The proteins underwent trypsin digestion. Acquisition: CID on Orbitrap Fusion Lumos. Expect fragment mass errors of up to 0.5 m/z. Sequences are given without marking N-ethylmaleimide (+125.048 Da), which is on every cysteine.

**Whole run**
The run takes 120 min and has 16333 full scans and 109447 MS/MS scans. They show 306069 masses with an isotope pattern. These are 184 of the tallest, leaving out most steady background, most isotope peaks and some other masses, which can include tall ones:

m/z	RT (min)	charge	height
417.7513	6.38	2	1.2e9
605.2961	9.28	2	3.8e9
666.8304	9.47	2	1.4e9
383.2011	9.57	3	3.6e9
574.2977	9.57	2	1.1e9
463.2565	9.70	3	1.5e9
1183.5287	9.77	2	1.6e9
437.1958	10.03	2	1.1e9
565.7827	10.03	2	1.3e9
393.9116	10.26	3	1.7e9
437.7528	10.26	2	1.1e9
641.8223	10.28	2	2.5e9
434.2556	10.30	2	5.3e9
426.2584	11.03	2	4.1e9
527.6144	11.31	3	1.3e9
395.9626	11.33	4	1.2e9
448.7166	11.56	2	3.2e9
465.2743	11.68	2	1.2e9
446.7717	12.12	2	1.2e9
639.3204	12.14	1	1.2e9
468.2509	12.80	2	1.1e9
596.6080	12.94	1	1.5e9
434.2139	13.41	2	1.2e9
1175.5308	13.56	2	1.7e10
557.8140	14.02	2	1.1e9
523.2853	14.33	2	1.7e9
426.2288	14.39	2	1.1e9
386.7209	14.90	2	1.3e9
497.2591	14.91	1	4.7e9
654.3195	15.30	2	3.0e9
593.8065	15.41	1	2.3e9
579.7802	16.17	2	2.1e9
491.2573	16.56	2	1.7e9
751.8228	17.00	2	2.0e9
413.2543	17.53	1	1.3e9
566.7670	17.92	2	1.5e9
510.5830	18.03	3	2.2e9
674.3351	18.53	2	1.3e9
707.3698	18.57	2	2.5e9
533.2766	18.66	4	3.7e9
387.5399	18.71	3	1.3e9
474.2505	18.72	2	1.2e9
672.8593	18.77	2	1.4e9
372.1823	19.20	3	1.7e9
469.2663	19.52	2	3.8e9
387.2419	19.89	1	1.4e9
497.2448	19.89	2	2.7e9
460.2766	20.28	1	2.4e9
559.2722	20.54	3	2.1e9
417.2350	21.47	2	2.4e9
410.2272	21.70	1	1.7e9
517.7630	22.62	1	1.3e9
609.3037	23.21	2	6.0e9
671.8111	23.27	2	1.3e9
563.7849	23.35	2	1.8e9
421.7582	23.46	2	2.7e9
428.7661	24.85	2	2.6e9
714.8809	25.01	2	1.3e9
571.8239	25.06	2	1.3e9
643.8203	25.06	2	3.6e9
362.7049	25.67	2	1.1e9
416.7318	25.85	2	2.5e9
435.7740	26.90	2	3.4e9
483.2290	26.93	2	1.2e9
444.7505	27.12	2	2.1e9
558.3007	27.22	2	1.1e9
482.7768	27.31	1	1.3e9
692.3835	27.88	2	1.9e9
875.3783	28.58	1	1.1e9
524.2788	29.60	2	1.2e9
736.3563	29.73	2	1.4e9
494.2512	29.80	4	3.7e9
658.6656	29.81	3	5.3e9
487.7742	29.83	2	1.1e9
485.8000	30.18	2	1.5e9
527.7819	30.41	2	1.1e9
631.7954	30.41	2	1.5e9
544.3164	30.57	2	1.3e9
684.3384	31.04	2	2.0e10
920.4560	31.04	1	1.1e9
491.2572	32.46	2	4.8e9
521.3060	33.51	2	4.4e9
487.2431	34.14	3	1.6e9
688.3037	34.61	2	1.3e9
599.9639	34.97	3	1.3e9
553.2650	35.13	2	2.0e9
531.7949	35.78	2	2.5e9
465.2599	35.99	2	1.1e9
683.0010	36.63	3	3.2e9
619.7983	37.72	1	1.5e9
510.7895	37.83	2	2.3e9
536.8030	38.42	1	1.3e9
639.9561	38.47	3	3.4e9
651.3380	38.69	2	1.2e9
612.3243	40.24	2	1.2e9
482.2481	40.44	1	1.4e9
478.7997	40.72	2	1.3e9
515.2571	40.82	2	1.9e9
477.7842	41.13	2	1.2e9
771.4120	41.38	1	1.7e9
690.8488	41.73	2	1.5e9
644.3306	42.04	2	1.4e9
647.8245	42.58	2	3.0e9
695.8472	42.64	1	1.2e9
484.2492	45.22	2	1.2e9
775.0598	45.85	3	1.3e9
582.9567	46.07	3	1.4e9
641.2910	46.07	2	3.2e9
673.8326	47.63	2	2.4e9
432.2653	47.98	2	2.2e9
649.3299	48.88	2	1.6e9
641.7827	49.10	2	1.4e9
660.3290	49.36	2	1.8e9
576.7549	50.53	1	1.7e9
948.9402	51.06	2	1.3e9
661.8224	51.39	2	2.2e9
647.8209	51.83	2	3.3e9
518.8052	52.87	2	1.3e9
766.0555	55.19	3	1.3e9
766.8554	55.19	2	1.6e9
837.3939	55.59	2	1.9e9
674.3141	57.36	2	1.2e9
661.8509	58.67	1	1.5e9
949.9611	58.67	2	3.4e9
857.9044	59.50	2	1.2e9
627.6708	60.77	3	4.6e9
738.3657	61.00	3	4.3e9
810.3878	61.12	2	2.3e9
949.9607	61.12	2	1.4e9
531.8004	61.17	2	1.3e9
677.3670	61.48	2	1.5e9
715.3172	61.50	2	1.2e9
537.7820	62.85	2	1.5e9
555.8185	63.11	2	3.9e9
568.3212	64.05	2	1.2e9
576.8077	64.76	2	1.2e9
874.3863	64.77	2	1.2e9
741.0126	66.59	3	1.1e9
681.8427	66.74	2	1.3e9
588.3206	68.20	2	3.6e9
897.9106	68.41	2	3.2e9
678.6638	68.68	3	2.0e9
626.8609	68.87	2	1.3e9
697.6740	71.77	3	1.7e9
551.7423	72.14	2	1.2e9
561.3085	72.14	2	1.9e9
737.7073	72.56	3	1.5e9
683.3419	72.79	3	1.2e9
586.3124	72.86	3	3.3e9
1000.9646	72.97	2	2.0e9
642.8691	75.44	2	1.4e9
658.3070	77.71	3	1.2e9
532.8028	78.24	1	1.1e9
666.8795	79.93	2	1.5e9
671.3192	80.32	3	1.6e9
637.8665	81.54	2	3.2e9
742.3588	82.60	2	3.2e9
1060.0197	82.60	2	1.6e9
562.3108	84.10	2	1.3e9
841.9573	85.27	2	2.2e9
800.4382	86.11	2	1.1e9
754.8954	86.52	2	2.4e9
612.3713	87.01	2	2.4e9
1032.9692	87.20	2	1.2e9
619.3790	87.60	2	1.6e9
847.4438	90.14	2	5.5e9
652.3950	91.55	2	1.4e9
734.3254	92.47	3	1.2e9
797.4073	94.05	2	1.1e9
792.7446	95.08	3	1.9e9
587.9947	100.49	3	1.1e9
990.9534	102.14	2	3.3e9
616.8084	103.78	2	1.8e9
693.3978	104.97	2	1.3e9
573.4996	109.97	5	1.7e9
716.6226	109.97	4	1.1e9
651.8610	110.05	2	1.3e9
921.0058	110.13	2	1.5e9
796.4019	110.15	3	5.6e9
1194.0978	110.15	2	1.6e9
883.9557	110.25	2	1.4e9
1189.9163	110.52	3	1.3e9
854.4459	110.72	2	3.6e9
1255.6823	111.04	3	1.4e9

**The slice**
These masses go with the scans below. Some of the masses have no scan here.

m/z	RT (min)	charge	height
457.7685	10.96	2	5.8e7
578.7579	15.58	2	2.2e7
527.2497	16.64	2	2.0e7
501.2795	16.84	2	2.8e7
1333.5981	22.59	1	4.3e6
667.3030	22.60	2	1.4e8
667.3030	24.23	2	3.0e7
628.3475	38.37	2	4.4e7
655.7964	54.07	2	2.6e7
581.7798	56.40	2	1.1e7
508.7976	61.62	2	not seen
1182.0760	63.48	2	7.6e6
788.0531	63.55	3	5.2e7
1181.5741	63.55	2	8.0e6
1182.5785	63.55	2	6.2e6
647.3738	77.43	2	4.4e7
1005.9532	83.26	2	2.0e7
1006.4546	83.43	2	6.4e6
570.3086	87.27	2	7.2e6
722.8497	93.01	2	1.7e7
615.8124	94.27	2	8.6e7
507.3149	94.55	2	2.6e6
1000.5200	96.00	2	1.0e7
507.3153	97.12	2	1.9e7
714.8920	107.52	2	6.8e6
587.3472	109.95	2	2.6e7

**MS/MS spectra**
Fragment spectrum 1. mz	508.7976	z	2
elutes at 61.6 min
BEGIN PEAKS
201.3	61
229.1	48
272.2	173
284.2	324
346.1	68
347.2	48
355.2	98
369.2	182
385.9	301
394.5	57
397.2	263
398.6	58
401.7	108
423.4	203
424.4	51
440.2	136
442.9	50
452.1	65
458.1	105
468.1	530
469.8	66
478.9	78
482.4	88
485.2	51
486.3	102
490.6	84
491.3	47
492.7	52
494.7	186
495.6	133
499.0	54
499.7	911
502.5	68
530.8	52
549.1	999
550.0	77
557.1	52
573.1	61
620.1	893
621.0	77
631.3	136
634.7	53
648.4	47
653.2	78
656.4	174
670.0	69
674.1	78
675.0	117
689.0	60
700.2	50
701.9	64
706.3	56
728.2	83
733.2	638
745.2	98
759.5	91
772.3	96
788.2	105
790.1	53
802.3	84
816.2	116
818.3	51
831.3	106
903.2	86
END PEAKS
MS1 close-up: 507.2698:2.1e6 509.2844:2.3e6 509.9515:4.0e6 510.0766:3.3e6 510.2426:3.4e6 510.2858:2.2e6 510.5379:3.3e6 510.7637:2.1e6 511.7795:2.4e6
Assigned peaks: 272.2 [y2 +PR] | 385.9 [y3 +N] | 549.1 [y4 +Y] | 620.1 [y5 +A] | 733.2 [y6 +L] | 903.2 [y8 +GI] | 452.1 [y8(2+)] | 284.2 [b3 +LGI] | 397.2 [b4 +L] | 468.1 [b5 +A] | 631.3 [b6 +Y] | 745.2 [b7 +N] | 728.2 [b7-17] | 369.2 [a4 or y3-17] | 499.7 [precursor-18(2+)] | 550.0 [y4 13C] | 621.0 [y5 13C]
Plausible peptides:
1) LGILAYNPR 99%

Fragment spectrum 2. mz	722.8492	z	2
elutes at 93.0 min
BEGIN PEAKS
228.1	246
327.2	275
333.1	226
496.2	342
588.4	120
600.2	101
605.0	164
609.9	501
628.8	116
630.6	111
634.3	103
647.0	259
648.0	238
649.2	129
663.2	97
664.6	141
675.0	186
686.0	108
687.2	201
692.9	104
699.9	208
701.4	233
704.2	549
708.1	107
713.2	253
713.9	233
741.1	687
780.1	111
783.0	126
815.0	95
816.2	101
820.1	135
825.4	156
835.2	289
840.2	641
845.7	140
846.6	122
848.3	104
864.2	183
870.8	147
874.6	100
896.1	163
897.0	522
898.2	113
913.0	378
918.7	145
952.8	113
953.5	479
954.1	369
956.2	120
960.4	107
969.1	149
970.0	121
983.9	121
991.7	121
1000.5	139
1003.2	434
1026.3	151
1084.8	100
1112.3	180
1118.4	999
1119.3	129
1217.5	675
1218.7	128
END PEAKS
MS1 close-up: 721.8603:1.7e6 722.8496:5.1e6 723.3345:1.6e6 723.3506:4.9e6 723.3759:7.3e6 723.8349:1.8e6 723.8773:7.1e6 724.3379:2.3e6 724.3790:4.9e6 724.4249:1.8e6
Assigned peaks: 333.1 [y2 +WK] | 496.2 [y3 +Y] | 741.1 [y5 +MN] | 840.2 [y6 +V] | 1003.2 [y7 +Y] | 1118.4 [y8 +D] | 1217.5 [y9 +V] | 228.1 [b2 +LN] | 327.2 [b3 +V] | 605.0 [b5 +DY] | 704.2 [b6 +V] | 835.2 [b7 +M] | 1112.3 [b9 +NY] | 687.2 [b6-17] | 713.9 [precursor-18(2+)] | 1119.3 [y8 13C] | 1218.7 [y9 13C]
Plausible peptides:
1) LNVDYVMNYWK 99%

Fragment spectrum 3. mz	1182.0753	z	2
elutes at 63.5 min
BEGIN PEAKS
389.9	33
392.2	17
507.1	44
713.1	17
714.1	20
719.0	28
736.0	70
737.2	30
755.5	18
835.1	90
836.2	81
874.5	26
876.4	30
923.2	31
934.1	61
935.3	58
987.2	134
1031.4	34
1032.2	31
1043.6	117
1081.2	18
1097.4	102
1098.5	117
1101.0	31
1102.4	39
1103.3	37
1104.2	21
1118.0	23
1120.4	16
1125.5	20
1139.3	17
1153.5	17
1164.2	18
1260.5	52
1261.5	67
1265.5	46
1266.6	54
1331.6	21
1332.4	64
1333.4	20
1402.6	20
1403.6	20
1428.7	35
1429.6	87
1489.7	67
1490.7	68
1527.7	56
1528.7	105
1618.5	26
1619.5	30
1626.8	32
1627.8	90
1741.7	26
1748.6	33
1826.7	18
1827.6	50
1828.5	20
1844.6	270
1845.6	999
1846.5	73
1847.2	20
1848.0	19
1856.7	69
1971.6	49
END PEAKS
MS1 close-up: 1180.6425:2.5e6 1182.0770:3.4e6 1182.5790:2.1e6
Assigned peaks: 507.1 [y5] | 836.2 [y8 +VN[+0.9840]D] | 935.3 [y9 +V] | 1098.5 [y10 +Y] | 1261.5 [y11 +Y] | 1332.4 [y12 +A] | 1619.5 [y15 +ESA] | 1748.6 [y16 +E] | 1845.6 [y17 +P] | 923.2 [y17(2+)] | 987.2 [y18(2+) +K] | 1043.6 [y19(2+) +L] | 1125.5 [y20(2+) +Y] | 1031.4 [b9] | 1102.4 [b10 +A] | 1265.5 [b11 +Y] | 1428.7 [b12 +Y] | 1527.7 [b13 +V] | 1626.8 [b14 +V] | 1741.7 [b15 +N[+0.9840]] | 1856.7 [b16 +D] | 1827.6 [y17-18] | 1333.4 [y12 13C] | 1828.5 [y17-18 13C] | 1846.5 [y17 13C]
Plausible peptides:
1) IYLKPEESAAYYVVN[+0.9840]DDTSGK 60%
2) IYLKPEESAAYYVVNDDTSGK isolated at M+1 30%

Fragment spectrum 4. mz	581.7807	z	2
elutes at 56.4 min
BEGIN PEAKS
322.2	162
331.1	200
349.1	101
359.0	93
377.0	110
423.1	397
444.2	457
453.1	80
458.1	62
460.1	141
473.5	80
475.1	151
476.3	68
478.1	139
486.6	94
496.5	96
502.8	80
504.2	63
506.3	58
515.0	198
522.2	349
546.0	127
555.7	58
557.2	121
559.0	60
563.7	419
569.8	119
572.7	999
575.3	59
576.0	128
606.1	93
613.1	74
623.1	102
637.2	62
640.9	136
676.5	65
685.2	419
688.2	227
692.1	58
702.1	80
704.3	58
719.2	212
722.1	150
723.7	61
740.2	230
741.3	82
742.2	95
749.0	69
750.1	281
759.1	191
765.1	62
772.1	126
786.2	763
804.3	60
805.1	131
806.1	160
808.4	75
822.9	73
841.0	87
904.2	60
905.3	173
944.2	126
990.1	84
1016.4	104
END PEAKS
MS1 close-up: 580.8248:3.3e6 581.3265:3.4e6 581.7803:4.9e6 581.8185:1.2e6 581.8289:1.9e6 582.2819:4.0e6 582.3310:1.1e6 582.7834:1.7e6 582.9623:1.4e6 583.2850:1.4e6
Assigned peaks: 322.2 [y2 +FR] | 423.1 [y3 +T] | 522.2 [y4 +V] | 685.2 [y5 +Y] | 786.2 [y6 +T] | 377.0 [b4] | 478.1 [b5 +T] | 740.2 [b7 +YV] | 504.2 [y4-18] | 359.0 [b4-18] | 460.1 [b5-18] | 623.1 [b6-18] | 722.1 [b7-18] | 349.1 [a4] | 572.7 [precursor-18(2+)] | 741.3 [b7 13C]
Plausible peptides:
1) GDGFTYVTFR 99%

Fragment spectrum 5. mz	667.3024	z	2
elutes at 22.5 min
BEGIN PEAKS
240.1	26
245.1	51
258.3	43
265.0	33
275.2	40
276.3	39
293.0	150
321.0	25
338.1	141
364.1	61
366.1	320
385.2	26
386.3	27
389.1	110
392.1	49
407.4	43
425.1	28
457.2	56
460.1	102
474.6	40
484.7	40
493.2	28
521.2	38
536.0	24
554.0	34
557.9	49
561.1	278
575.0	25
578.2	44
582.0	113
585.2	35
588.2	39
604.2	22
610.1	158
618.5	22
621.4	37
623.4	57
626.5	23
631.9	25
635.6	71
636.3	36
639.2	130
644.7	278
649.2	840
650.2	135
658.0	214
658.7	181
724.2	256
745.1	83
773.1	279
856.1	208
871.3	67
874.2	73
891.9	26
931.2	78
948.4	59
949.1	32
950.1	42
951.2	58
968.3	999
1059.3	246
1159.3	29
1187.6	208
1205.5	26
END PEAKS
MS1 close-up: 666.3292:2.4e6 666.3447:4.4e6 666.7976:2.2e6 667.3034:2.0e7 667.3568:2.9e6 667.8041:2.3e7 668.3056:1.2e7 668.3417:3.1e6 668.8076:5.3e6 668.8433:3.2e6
Assigned peaks: 275.2 [y2 +QK] | 460.1 [y4 +GQ] | 561.1 [y5 +T] | 724.2 [y6 +Y] | 871.3 [y7 +F] | 968.3 [y8 +P] | 484.7 [y8(2+)] | 366.1 [b2 +CH] | 610.1 [b4 +PF] | 773.1 [b5 +Y] | 874.2 [b6 +T] | 931.2 [b7 +G] | 1059.3 [b8 +Q] | 1187.6 [b9 +Q] | 385.2 [y3-18] | 856.1 [b6-18] | 338.1 [a2] | 582.0 [a4] | 745.1 [a5] | 658.0 [precursor-18(2+)]
Plausible peptides:
1) CHPFYTGQQK 99%

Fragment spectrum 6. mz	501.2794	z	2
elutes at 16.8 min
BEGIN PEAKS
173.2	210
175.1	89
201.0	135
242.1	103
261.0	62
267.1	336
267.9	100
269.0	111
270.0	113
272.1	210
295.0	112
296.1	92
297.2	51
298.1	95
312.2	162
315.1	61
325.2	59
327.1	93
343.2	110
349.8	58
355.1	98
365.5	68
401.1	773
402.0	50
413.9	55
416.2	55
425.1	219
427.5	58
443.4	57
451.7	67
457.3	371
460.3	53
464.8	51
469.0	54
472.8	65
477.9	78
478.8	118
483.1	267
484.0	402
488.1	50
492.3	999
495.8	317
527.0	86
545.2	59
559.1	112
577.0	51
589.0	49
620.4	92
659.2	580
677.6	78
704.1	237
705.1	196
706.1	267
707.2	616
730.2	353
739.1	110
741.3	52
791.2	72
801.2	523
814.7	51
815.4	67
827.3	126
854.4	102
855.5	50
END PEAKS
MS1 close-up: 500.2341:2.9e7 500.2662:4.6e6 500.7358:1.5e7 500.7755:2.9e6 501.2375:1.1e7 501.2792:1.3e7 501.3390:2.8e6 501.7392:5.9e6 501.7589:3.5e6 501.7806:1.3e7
Assigned peaks: 175.1 [y1 +R] | 312.2 [y2 +H] | 425.1 [y3 +L] | 495.8 [y4 +A] | 659.2 [y5 +Y] | 730.2 [y6 +A] | 801.2 [y7 +A] | 401.1 [y7(2+)] | 201.0 [b2 +SL] | 272.1 [b3 +A] | 343.2 [b4 +A] | 827.3 [b8] | 295.0 [y2-17] | 488.1 [b5-18] | 559.1 [b6-18] | 315.1 [a4] | 492.3 [precursor-18(2+)]
Plausible peptides:
1) SLAAYALHR 99%

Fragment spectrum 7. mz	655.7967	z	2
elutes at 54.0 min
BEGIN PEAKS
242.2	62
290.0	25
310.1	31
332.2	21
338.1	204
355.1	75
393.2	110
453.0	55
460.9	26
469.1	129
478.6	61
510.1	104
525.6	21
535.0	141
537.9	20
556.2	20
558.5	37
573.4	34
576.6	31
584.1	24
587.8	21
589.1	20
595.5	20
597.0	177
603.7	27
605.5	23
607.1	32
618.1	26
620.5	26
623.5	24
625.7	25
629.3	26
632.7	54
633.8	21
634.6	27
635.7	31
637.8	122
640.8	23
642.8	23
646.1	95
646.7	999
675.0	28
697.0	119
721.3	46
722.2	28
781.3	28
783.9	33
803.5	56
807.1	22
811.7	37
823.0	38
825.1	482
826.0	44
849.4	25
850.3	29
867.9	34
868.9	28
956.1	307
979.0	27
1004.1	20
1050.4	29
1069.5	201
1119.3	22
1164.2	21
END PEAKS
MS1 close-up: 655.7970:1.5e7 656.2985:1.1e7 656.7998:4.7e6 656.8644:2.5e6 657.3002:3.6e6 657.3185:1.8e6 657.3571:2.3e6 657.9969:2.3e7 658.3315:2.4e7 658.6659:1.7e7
Assigned peaks: 290.0 [y2 +DR] | 453.0 [y3 +Y] | 510.1 [y4 +G] | 597.0 [y5 +S] | 825.1 [y6 +C] | 956.1 [y7 +M] | 1069.5 [y8 +L] | 535.0 [y8(2+)] | 242.2 [b2 +QL] | 355.1 [b3 +L] | 807.1 [y6-18] | 338.1 [b3-17] | 469.1 [b4-17] | 697.0 [b5-17] | 1004.1 [b8-17] | 1119.3 [b9-17] | 646.7 [precursor-18(2+)] | 826.0 [y6 13C]
Plausible peptides:
1) QLLMCSGYDR 99%

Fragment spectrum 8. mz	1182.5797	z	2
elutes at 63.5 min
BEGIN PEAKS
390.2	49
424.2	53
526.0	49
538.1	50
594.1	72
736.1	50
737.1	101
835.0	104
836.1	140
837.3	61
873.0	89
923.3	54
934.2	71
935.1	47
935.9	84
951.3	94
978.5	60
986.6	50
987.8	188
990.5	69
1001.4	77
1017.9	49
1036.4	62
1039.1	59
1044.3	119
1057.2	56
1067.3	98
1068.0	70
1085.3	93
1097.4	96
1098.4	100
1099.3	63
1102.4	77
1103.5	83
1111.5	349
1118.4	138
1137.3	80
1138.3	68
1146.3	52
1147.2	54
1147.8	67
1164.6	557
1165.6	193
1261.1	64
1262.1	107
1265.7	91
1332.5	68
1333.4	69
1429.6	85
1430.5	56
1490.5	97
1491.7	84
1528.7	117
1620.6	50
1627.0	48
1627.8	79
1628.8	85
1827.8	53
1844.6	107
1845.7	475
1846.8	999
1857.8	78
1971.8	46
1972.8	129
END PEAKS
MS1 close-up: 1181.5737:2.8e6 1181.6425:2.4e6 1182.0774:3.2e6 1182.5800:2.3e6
Assigned peaks: 737.1 [y7] | 836.1 [y8 +V] | 1098.4 [y10 +YV] | 1332.5 [y12 +AY] | 1490.5 [y14 +SA] | 1845.7 [y17 +PEE] | 923.3 [y17(2+)] | 987.8 [y18(2+) +K] | 1044.3 [y19(2+) +L] | 390.2 [b3 +IYL] | 1102.4 [b10] | 1265.7 [b11 +Y] | 1627.0 [b14 +YVV] | 1971.8 [b17 +N[+0.9840]DD] | 1827.8 [y17-18] | 1085.3 [b10-17] | 837.3 [y8 13C] | 1099.3 [y10 13C] | 1333.4 [y12 13C]
Plausible peptides:
1) IYLKPEESAAYYVVN[+0.9840]DDTSGK isolated at M+1 70%
2) IYLKPEESAAYYVVNDDTSGK isolated at M+2 10%

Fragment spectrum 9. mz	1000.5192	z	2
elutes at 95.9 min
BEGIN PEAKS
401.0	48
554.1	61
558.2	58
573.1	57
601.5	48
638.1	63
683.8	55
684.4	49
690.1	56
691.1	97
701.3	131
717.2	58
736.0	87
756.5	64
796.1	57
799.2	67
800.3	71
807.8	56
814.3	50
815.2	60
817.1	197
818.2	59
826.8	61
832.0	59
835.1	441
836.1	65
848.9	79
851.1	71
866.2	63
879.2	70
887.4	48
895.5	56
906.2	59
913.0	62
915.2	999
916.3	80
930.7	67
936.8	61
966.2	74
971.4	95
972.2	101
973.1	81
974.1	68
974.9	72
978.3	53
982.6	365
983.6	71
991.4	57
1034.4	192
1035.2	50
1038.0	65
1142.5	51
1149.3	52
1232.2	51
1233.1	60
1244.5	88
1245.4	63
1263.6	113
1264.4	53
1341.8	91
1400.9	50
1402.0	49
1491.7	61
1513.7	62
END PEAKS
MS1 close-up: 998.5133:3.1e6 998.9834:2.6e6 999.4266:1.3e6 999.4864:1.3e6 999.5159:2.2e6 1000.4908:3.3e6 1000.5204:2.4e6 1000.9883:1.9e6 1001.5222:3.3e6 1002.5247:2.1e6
Assigned peaks: 1034.4 [y10] | 1149.3 [y11 +D] | 1263.6 [y12 +N] | 1491.7 [y14 +EV] | 915.2 [y17(2+) +PLQ] | 638.1 [b6] | 966.2 [b9 +VND] | 1513.7 [b14] | 991.4 [precursor-18(2+)] | 1035.2 [y10 13C] | 1264.4 [y12 13C]
Plausible peptides:
1) AVPLQEVNDPTFSDGLLGK 60%

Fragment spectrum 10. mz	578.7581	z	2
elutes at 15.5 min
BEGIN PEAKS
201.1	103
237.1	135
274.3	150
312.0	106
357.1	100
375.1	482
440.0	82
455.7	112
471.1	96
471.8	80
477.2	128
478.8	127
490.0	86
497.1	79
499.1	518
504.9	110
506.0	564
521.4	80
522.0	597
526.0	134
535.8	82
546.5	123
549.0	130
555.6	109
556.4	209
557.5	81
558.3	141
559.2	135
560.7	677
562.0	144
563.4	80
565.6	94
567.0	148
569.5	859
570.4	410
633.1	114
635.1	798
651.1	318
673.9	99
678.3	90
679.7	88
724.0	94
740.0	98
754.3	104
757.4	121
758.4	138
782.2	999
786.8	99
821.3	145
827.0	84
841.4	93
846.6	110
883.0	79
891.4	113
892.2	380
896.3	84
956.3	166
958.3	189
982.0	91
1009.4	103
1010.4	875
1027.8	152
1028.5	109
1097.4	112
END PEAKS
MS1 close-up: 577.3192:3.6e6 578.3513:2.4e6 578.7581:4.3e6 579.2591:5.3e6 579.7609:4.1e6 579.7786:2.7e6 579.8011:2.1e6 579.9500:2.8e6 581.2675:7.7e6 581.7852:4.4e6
Assigned peaks: 375.1 [y2 +CK] | 522.0 [y3 +F] | 651.1 [y4 +E] | 506.0 [b4] | 635.1 [b5 +E] | 782.2 [b6 +F] | 1010.4 [b7 +C] | 357.1 [y2-18] | 633.1 [y4-18] | 569.5 [precursor-18(2+)]
Plausible peptides:
1) RYGEEFCK 60%

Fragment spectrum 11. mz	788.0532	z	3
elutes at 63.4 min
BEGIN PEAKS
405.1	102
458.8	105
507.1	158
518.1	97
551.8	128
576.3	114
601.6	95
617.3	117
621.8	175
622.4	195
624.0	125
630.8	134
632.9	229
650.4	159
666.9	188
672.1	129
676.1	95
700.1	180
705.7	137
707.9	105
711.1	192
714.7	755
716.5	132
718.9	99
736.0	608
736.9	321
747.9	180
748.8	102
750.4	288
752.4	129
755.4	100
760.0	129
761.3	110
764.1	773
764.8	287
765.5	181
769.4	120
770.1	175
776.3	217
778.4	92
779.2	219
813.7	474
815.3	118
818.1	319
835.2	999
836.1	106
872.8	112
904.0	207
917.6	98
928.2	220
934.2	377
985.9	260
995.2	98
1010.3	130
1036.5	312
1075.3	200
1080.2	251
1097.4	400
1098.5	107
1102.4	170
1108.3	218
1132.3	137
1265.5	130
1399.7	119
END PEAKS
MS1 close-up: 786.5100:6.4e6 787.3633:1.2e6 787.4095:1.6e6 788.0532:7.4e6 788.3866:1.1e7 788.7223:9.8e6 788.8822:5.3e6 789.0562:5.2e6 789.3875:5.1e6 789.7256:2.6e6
Assigned peaks: 507.1 [y5] | 736.0 [y7 +ND] | 835.2 [y8 +V] | 934.2 [y9 +V] | 1097.4 [y10 +Y] | 630.8 [y11(2+) +Y] | 750.4 [y20(3+)] | 518.1 [b4] | 1102.4 [b10] | 551.8 [b10(2+)] | 1265.5 [b11 +Y] | 714.7 [b12(2+) +Y] | 764.1 [b13(2+) +V] | 813.7 [b14(2+) +V] | 928.2 [b16(2+) +ND] | 985.9 [b17(2+) +D] | 1036.5 [b18(2+) +T] | 1108.3 [b20(2+) +SG] | 755.4 [b13-18(2+)] | 736.9 [y7 13C] | 836.1 [y8 13C] | 1098.5 [y10 13C]
Plausible peptides:
1) IYLKPEESAAYYVVNDDTSGK 99%

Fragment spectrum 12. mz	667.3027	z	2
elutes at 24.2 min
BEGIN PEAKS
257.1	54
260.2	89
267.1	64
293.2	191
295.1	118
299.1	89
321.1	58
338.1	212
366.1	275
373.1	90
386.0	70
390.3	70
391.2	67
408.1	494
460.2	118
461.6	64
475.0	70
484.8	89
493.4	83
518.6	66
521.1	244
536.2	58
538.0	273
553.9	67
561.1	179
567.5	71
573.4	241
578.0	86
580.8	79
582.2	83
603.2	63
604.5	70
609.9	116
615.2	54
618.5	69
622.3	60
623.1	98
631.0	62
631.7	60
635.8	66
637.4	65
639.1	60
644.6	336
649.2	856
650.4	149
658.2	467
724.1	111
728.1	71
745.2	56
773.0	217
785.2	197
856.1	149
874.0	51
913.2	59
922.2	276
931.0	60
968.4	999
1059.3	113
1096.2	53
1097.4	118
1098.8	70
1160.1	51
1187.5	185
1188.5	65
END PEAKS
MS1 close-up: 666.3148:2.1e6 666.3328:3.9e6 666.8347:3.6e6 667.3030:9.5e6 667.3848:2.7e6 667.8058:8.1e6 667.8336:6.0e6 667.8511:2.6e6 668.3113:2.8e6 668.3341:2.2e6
Same precursor as scan 5, but 2 min later. Recurring here: scan 5's b6, b8, b9, y4, y5, y6, y8 and y8(2+).
Assigned peaks: 460.2 [y4] | 561.1 [y5 +T] | 724.1 [y6 +Y] | 968.4 [y8 +PF] | 484.8 [y8(2+)] | 366.1 [b2 +CH] | 609.9 [b4 +PF] | 773.0 [b5 +Y] | 874.0 [b6 +T] | 1059.3 [b8 +GQ] | 1187.5 [b9 +Q] | 257.1 [y2-18] | 386.0 [y3-17] | 856.1 [b6-18] | 913.2 [b7-18] | 338.1 [a2] | 582.2 [a4] | 745.2 [a5] | 658.2 [precursor-18(2+)] | 1188.5 [b9 13C]
Plausible peptides:
1) CHPFYTGQQK 99%

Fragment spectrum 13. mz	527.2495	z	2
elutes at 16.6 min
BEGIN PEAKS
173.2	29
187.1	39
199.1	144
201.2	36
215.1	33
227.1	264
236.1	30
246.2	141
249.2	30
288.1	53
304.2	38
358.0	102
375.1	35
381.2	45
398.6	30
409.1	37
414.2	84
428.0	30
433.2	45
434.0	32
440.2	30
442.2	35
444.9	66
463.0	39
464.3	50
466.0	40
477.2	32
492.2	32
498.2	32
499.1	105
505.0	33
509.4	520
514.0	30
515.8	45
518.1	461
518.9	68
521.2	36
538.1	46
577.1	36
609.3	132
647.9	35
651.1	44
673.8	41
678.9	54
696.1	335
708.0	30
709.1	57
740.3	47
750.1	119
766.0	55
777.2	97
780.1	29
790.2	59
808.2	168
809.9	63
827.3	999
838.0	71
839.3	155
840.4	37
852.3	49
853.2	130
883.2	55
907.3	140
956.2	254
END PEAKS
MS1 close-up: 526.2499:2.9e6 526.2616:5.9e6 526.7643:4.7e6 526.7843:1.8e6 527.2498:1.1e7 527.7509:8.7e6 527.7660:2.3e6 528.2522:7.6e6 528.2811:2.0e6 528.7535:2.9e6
Assigned peaks: 246.2 [y2 +VK] | 375.1 [y3 +E] | 538.1 [y4 +Y] | 609.3 [y5 +A] | 696.1 [y6 +S] | 827.3 [y7 +M] | 414.2 [y7(2+)] | 956.2 [y8 +E] | 227.1 [b2 +PE] | 358.0 [b3 +M] | 808.2 [b7] | 907.3 [b8 +V] | 521.2 [y4-17] | 498.2 [b5-18] | 790.2 [b7-18] | 199.1 [a2] | 518.1 [precursor-18(2+)]
Plausible peptides:
1) PEMSAYEVK 99%

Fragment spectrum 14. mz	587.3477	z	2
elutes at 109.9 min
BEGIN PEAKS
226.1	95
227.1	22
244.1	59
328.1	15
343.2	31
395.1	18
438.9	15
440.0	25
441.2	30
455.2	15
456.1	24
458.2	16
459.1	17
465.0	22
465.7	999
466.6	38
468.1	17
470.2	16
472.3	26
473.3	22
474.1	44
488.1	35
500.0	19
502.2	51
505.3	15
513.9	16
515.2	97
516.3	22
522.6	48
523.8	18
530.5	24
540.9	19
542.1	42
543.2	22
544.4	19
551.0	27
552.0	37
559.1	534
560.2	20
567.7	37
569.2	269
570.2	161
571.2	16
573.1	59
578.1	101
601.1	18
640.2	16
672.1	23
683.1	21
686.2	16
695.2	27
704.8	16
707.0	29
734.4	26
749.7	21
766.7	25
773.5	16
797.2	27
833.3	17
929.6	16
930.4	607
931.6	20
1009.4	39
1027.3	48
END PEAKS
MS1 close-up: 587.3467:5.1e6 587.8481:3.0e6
Assigned peaks: 502.2 [y4] | 930.4 [y8] | 465.7 [y8(2+)] | 515.2 [y9(2+) +V] | 559.1 [y10(2+) +S] | 244.1 [b3 +GSV] | 488.1 [b5 +PF] | 672.1 [b7 +LA] | 1027.3 [b10 +ELI] | 226.1 [b3-18] | 1009.4 [b10-18] | 578.1 [precursor-18(2+)]
Plausible peptides:
1) GSVPFLAELIK 99%

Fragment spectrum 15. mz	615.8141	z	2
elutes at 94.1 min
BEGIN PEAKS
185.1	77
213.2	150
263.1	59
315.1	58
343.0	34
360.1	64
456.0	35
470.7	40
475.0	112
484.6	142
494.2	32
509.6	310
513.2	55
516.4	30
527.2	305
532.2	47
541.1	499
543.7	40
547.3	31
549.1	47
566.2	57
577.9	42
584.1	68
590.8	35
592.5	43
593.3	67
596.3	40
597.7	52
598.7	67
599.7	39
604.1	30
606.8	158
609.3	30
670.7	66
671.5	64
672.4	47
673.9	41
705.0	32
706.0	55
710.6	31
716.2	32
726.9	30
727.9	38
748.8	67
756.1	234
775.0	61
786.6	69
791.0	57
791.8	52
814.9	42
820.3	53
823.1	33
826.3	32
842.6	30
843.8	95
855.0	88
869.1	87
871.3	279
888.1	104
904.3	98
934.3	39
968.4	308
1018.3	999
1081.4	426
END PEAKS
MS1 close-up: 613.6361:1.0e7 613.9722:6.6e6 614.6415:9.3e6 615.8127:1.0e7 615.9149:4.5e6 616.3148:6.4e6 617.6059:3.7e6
Assigned peaks: 263.1 [y2 +LM] | 513.2 [y4 +HI] | 584.1 [y5 +A] | 756.1 [y7 +GD] | 871.3 [y8 +D] | 1018.3 [y9 +F] | 509.6 [y9(2+)] | 213.2 [b2 +VL] | 360.1 [b3 +F] | 475.0 [b4 +D] | 532.2 [b5 +G] | 855.0 [b8 +DAH] | 968.4 [b9 +I] | 484.6 [b9(2+)] | 1081.4 [b10 +L] | 541.1 [b10(2+)] | 185.1 [a2] | 606.8 [precursor-18(2+)]
Plausible peptides:
1) VLFDGDAHILM 99%

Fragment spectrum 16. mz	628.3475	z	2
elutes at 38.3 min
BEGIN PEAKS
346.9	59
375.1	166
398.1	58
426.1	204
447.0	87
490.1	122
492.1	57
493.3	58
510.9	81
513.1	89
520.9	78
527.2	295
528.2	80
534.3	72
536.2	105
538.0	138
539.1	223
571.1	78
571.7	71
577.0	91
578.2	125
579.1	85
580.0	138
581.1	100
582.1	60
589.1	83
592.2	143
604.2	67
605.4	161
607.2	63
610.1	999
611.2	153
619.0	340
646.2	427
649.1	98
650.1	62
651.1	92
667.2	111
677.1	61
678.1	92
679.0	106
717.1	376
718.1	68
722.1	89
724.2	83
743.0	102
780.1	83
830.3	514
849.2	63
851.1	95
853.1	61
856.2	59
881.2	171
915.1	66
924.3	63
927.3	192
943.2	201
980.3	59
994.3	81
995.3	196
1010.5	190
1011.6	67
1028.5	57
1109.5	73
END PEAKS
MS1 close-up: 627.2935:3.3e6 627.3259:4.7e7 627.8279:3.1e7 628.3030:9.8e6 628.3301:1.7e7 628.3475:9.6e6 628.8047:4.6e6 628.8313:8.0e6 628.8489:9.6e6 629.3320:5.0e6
Assigned peaks: 589.1 [y5] | 646.2 [y6 +G] | 717.1 [y7 +A] | 830.3 [y8 +I] | 536.2 [y10(2+) +QI] | 426.1 [b4] | 539.1 [b5 +I] | 610.1 [b6 +A] | 667.2 [b7 +G] | 980.3 [b10 +EIA] | 1109.5 [b11 +E] | 571.1 [y5-18] | 592.2 [b6-18] | 398.1 [a4] | 619.0 [precursor-18(2+)] | 611.2 [b6 13C] | 718.1 [y7 13C]
Plausible peptides:
1) SPQIIAGEIAEK 99%

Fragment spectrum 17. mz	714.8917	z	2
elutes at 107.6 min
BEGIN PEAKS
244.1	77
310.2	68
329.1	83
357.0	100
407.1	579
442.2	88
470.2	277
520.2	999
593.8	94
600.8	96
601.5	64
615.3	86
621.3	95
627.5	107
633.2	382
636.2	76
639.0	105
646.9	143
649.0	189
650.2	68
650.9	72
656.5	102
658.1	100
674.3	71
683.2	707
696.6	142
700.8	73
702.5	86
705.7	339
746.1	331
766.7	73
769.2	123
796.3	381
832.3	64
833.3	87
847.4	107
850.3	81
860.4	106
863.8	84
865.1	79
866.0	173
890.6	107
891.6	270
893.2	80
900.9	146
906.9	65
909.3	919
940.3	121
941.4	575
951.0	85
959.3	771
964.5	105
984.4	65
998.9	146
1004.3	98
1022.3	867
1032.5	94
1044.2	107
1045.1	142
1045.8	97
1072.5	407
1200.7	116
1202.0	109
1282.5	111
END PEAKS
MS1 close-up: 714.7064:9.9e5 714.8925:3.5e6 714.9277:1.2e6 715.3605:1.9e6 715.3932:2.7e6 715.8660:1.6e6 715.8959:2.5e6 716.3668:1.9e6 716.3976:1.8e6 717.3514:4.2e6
Assigned peaks: 310.2 [y2 +YK] | 407.1 [y3 +P] | 520.2 [y4 +L] | 683.2 [y5 +Y] | 796.3 [y6 +L] | 959.3 [y7 +Y] | 1072.5 [y8 +L] | 650.9 [y10(2+) +DI] | 244.1 [b3 +AGD] | 357.0 [b4 +I] | 470.2 [b5 +L] | 633.2 [b6 +Y] | 909.3 [b8 +LY] | 1022.3 [b9 +L] | 1282.5 [b11 +PY] | 1004.3 [b9-18] | 329.1 [a4] | 442.2 [a5] | 705.7 [precursor-18(2+)]
Plausible peptides:
1) AGDILYLYLPYK 99%

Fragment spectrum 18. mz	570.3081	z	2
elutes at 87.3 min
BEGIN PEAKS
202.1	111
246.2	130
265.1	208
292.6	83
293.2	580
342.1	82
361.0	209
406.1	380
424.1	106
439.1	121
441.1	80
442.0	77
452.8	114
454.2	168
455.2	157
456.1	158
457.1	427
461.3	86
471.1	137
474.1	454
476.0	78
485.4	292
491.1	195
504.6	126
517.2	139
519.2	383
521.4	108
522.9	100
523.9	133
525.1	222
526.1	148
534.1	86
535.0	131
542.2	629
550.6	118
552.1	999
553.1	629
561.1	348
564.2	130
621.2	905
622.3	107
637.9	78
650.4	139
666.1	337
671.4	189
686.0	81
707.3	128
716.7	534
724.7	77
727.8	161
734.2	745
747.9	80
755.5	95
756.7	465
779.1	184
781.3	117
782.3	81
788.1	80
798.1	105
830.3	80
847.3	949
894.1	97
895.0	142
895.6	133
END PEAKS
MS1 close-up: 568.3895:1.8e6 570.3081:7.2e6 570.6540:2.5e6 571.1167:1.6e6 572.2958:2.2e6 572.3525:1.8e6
Assigned peaks: 246.2 [y2 +AR] | 361.0 [y3 +D] | 474.1 [y4 +L] | 621.2 [y5 +F] | 734.2 [y6 +L] | 847.3 [y7 +I] | 424.1 [y7(2+)] | 293.2 [b2 +YE] | 406.1 [b3 +I] | 519.2 [b4 +L] | 666.1 [b5 +F] | 894.1 [b7 +LD] | 456.1 [y4-18] | 265.1 [a2] | 561.1 [precursor-18(2+)] | 622.3 [y5 13C]
Plausible peptides:
1) YEILFLDAR 99%

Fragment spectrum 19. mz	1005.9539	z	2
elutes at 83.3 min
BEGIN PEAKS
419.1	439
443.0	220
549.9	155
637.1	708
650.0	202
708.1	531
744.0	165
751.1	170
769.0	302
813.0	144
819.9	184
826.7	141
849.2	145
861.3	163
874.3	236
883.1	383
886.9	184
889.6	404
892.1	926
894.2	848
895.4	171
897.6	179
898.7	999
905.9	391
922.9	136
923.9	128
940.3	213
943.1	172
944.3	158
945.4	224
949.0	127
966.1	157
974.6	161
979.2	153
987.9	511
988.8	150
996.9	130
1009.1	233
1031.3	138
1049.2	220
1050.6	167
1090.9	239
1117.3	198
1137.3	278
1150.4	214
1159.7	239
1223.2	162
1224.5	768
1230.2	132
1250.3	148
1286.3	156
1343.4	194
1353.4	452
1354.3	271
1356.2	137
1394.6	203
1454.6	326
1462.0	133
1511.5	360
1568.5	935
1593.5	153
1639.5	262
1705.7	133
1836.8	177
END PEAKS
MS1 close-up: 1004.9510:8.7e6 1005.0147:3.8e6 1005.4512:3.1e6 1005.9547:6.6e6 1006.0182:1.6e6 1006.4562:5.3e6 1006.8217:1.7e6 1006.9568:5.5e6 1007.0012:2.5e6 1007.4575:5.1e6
Assigned peaks: 419.1 [y3 +LMR] | 549.9 [y4 +M] | 637.1 [y5 +S] | 708.1 [y6 +A] | 894.2 [y7 +W] | 1009.1 [y8 +D] | 1137.3 [y9 +Q] | 1224.5 [y10 +S] | 1353.4 [y11 +E] | 1454.6 [y12 +T] | 1511.5 [y13 +G] | 1568.5 [y14 +G] | 1639.5 [y15 +A] | 892.1 [y17(2+) +SG] | 443.0 [b5] | 874.3 [b10] | 1117.3 [b12 +QD] | 1705.7 [b17] | 1836.8 [b18 +M] | 769.0 [b9-18] | 1286.3 [b13-17] | 996.9 [precursor-18(2+)] | 1354.3 [y11 13C]
Plausible peptides:
1) INSGAGGTESQDWASMLMR 99%

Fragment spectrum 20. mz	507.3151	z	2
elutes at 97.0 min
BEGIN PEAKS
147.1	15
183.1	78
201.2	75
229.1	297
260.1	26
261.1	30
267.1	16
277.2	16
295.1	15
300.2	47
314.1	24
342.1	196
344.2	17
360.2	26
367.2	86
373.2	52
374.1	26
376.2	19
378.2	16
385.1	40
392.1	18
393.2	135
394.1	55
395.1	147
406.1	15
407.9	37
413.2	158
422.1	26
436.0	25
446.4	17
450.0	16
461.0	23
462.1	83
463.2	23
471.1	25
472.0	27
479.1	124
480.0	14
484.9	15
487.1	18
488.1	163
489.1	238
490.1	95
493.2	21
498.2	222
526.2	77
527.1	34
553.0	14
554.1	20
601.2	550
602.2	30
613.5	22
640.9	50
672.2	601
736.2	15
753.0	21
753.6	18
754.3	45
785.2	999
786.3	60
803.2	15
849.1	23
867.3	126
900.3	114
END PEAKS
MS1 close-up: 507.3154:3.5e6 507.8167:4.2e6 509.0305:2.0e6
Assigned peaks: 260.1 [y2 +IK] | 373.2 [y3 +L] | 488.1 [y4 +D] | 601.2 [y5 +L] | 672.2 [y6 +A] | 785.2 [y7 +L] | 393.2 [y7(2+)] | 900.3 [y8 +D] | 229.1 [b2 +LD] | 342.1 [b3 +L] | 413.2 [b4 +A] | 526.2 [b5 +L] | 754.3 [b7 +DL] | 867.3 [b8 +I] | 471.1 [y4-17] | 395.1 [b4-18] | 314.1 [a3] | 385.1 [a4] | 498.2 [precursor-18(2+)] | 527.1 [b5 13C] | 602.2 [y5 13C] | 786.3 [y7 13C]
Plausible peptides:
1) LDLALDLIK 99%

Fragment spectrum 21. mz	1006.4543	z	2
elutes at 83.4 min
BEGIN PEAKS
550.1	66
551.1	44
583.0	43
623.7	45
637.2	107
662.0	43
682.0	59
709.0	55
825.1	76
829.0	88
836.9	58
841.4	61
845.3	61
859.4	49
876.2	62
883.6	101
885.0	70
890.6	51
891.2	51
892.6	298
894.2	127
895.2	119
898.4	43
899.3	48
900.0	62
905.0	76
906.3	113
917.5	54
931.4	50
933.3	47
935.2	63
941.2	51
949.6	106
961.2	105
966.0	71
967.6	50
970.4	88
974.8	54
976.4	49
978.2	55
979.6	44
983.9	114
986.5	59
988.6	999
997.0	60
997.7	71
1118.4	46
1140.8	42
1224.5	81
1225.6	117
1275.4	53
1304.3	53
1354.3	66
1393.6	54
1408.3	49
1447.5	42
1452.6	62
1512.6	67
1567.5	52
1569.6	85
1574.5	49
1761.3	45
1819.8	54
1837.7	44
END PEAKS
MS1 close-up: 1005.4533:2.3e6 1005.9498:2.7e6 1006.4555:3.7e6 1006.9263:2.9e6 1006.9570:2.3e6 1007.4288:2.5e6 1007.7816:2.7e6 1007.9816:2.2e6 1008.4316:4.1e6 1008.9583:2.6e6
Assigned peaks: 550.1 [y4] | 637.2 [y5 +S] | 894.2 [y7 +WA] | 1224.5 [y10 +SQD] | 892.6 [y17(2+)] | 949.6 [y18(2+) +N] | 876.2 [y7-18] | 883.6 [y17-18(2+)] | 1574.5 [b16-18] | 997.0 [precursor-18(2+)]
Plausible peptides:
1) INSGAGGTESQDWASMLMR isolated at M+1 75%
2) INSGAGGTESQ[+0.9840]DWASMLMR 5%

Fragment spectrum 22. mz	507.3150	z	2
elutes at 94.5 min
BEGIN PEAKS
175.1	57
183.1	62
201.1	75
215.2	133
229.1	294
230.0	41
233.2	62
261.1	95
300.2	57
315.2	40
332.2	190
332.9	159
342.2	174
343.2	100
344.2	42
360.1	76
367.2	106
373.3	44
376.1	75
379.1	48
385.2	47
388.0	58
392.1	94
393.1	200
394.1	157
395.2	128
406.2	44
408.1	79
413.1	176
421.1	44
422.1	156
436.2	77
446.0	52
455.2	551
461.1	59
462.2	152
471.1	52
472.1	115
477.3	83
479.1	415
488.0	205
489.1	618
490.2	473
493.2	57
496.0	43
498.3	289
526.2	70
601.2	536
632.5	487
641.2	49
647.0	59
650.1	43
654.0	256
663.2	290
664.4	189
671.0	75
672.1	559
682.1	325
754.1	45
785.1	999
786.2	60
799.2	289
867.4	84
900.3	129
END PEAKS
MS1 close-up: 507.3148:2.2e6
Same precursor as scan 20, but 2 min earlier. Recurring here: scan 20's b8, y3, y4, y5, y6, y7, y7(2+) and y8.
Assigned peaks: 373.3 [y3 +LIK] | 488.0 [y4 +D] | 601.2 [y5 +L] | 672.1 [y6 +A] | 785.1 [y7 +L] | 393.1 [y7(2+)] | 900.3 [y8 +D] | 229.1 [b2 +LD] | 342.2 [b3 +L] | 413.1 [b4 +A] | 526.2 [b5 +L] | 641.2 [b6 +D] | 867.4 [b8 +LI] | 471.1 [y4-17] | 498.3 [precursor-18(2+)] | 786.2 [y7 13C]
Plausible peptides:
1) LDLALDLIK 99%

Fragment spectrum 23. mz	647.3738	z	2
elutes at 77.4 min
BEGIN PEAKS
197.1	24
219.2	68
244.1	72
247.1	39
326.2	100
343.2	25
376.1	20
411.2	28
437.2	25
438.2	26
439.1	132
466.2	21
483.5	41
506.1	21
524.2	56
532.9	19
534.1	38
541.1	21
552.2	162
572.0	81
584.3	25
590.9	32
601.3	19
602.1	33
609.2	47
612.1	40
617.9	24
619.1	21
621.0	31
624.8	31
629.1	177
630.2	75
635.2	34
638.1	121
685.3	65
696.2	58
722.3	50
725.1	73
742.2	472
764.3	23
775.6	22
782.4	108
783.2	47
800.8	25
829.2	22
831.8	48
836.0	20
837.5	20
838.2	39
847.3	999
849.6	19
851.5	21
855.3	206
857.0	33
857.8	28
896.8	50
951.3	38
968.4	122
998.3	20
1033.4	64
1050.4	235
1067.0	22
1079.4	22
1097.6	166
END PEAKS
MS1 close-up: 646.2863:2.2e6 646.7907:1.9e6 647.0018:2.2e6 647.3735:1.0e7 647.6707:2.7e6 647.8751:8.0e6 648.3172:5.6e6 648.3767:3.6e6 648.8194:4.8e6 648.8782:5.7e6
Assigned peaks: 244.1 [y2 +PK] | 572.0 [y5 +NDV] | 685.3 [y6 +L] | 742.2 [y7 +G] | 855.3 [y8 +L] | 968.4 [y9 +I] | 1097.6 [y10 +E] | 197.1 [b2 +PV] | 326.2 [b3 +E] | 439.1 [b4 +I] | 552.2 [b5 +L] | 609.2 [b6 +G] | 722.3 [b7 +L] | 1050.4 [b10 +NDV] | 838.2 [y8-17] | 1079.4 [y10-18] | 534.1 [b5-18] | 1033.4 [b10-17] | 411.2 [a4] | 524.2 [a5] | 638.1 [precursor-18(2+)]
Plausible peptides:
1) PVEILGLNDVPK 99%

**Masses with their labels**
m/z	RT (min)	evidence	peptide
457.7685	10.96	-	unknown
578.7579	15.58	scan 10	RYGEEFCK (uncertain)
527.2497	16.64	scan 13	PEMSAYEVK
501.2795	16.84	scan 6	SLAAYALHR
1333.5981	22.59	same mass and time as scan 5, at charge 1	CHPFYTGQQK
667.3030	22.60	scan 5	CHPFYTGQQK
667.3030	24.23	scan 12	CHPFYTGQQK
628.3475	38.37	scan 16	SPQIIAGEIAEK
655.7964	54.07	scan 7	QLLMCSGYDR
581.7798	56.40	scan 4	GDGFTYVTFR
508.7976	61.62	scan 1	LGILAYNPR
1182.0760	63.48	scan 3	IYLKPEESAAYYVVN[+0.9840]DDTSGK (uncertain)
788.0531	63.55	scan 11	IYLKPEESAAYYVVNDDTSGK
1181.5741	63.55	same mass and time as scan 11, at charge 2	IYLKPEESAAYYVVNDDTSGK
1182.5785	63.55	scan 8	IYLKPEESAAYYVVN[+0.9840]DDTSGK isolated at M+1 (uncertain)
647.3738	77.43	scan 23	PVEILGLNDVPK
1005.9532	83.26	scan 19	INSGAGGTESQDWASMLMR
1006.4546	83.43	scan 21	INSGAGGTESQDWASMLMR isolated at M+1 (uncertain)
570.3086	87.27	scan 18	YEILFLDAR
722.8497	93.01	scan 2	LNVDYVMNYWK
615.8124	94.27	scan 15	VLFDGDAHILM
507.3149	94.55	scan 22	LDLALDLIK
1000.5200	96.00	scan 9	AVPLQEVNDPTFSDGLLGK (uncertain)
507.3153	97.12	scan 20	LDLALDLIK
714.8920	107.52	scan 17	AGDILYLYLPYK
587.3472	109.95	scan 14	GSVPFLAELIK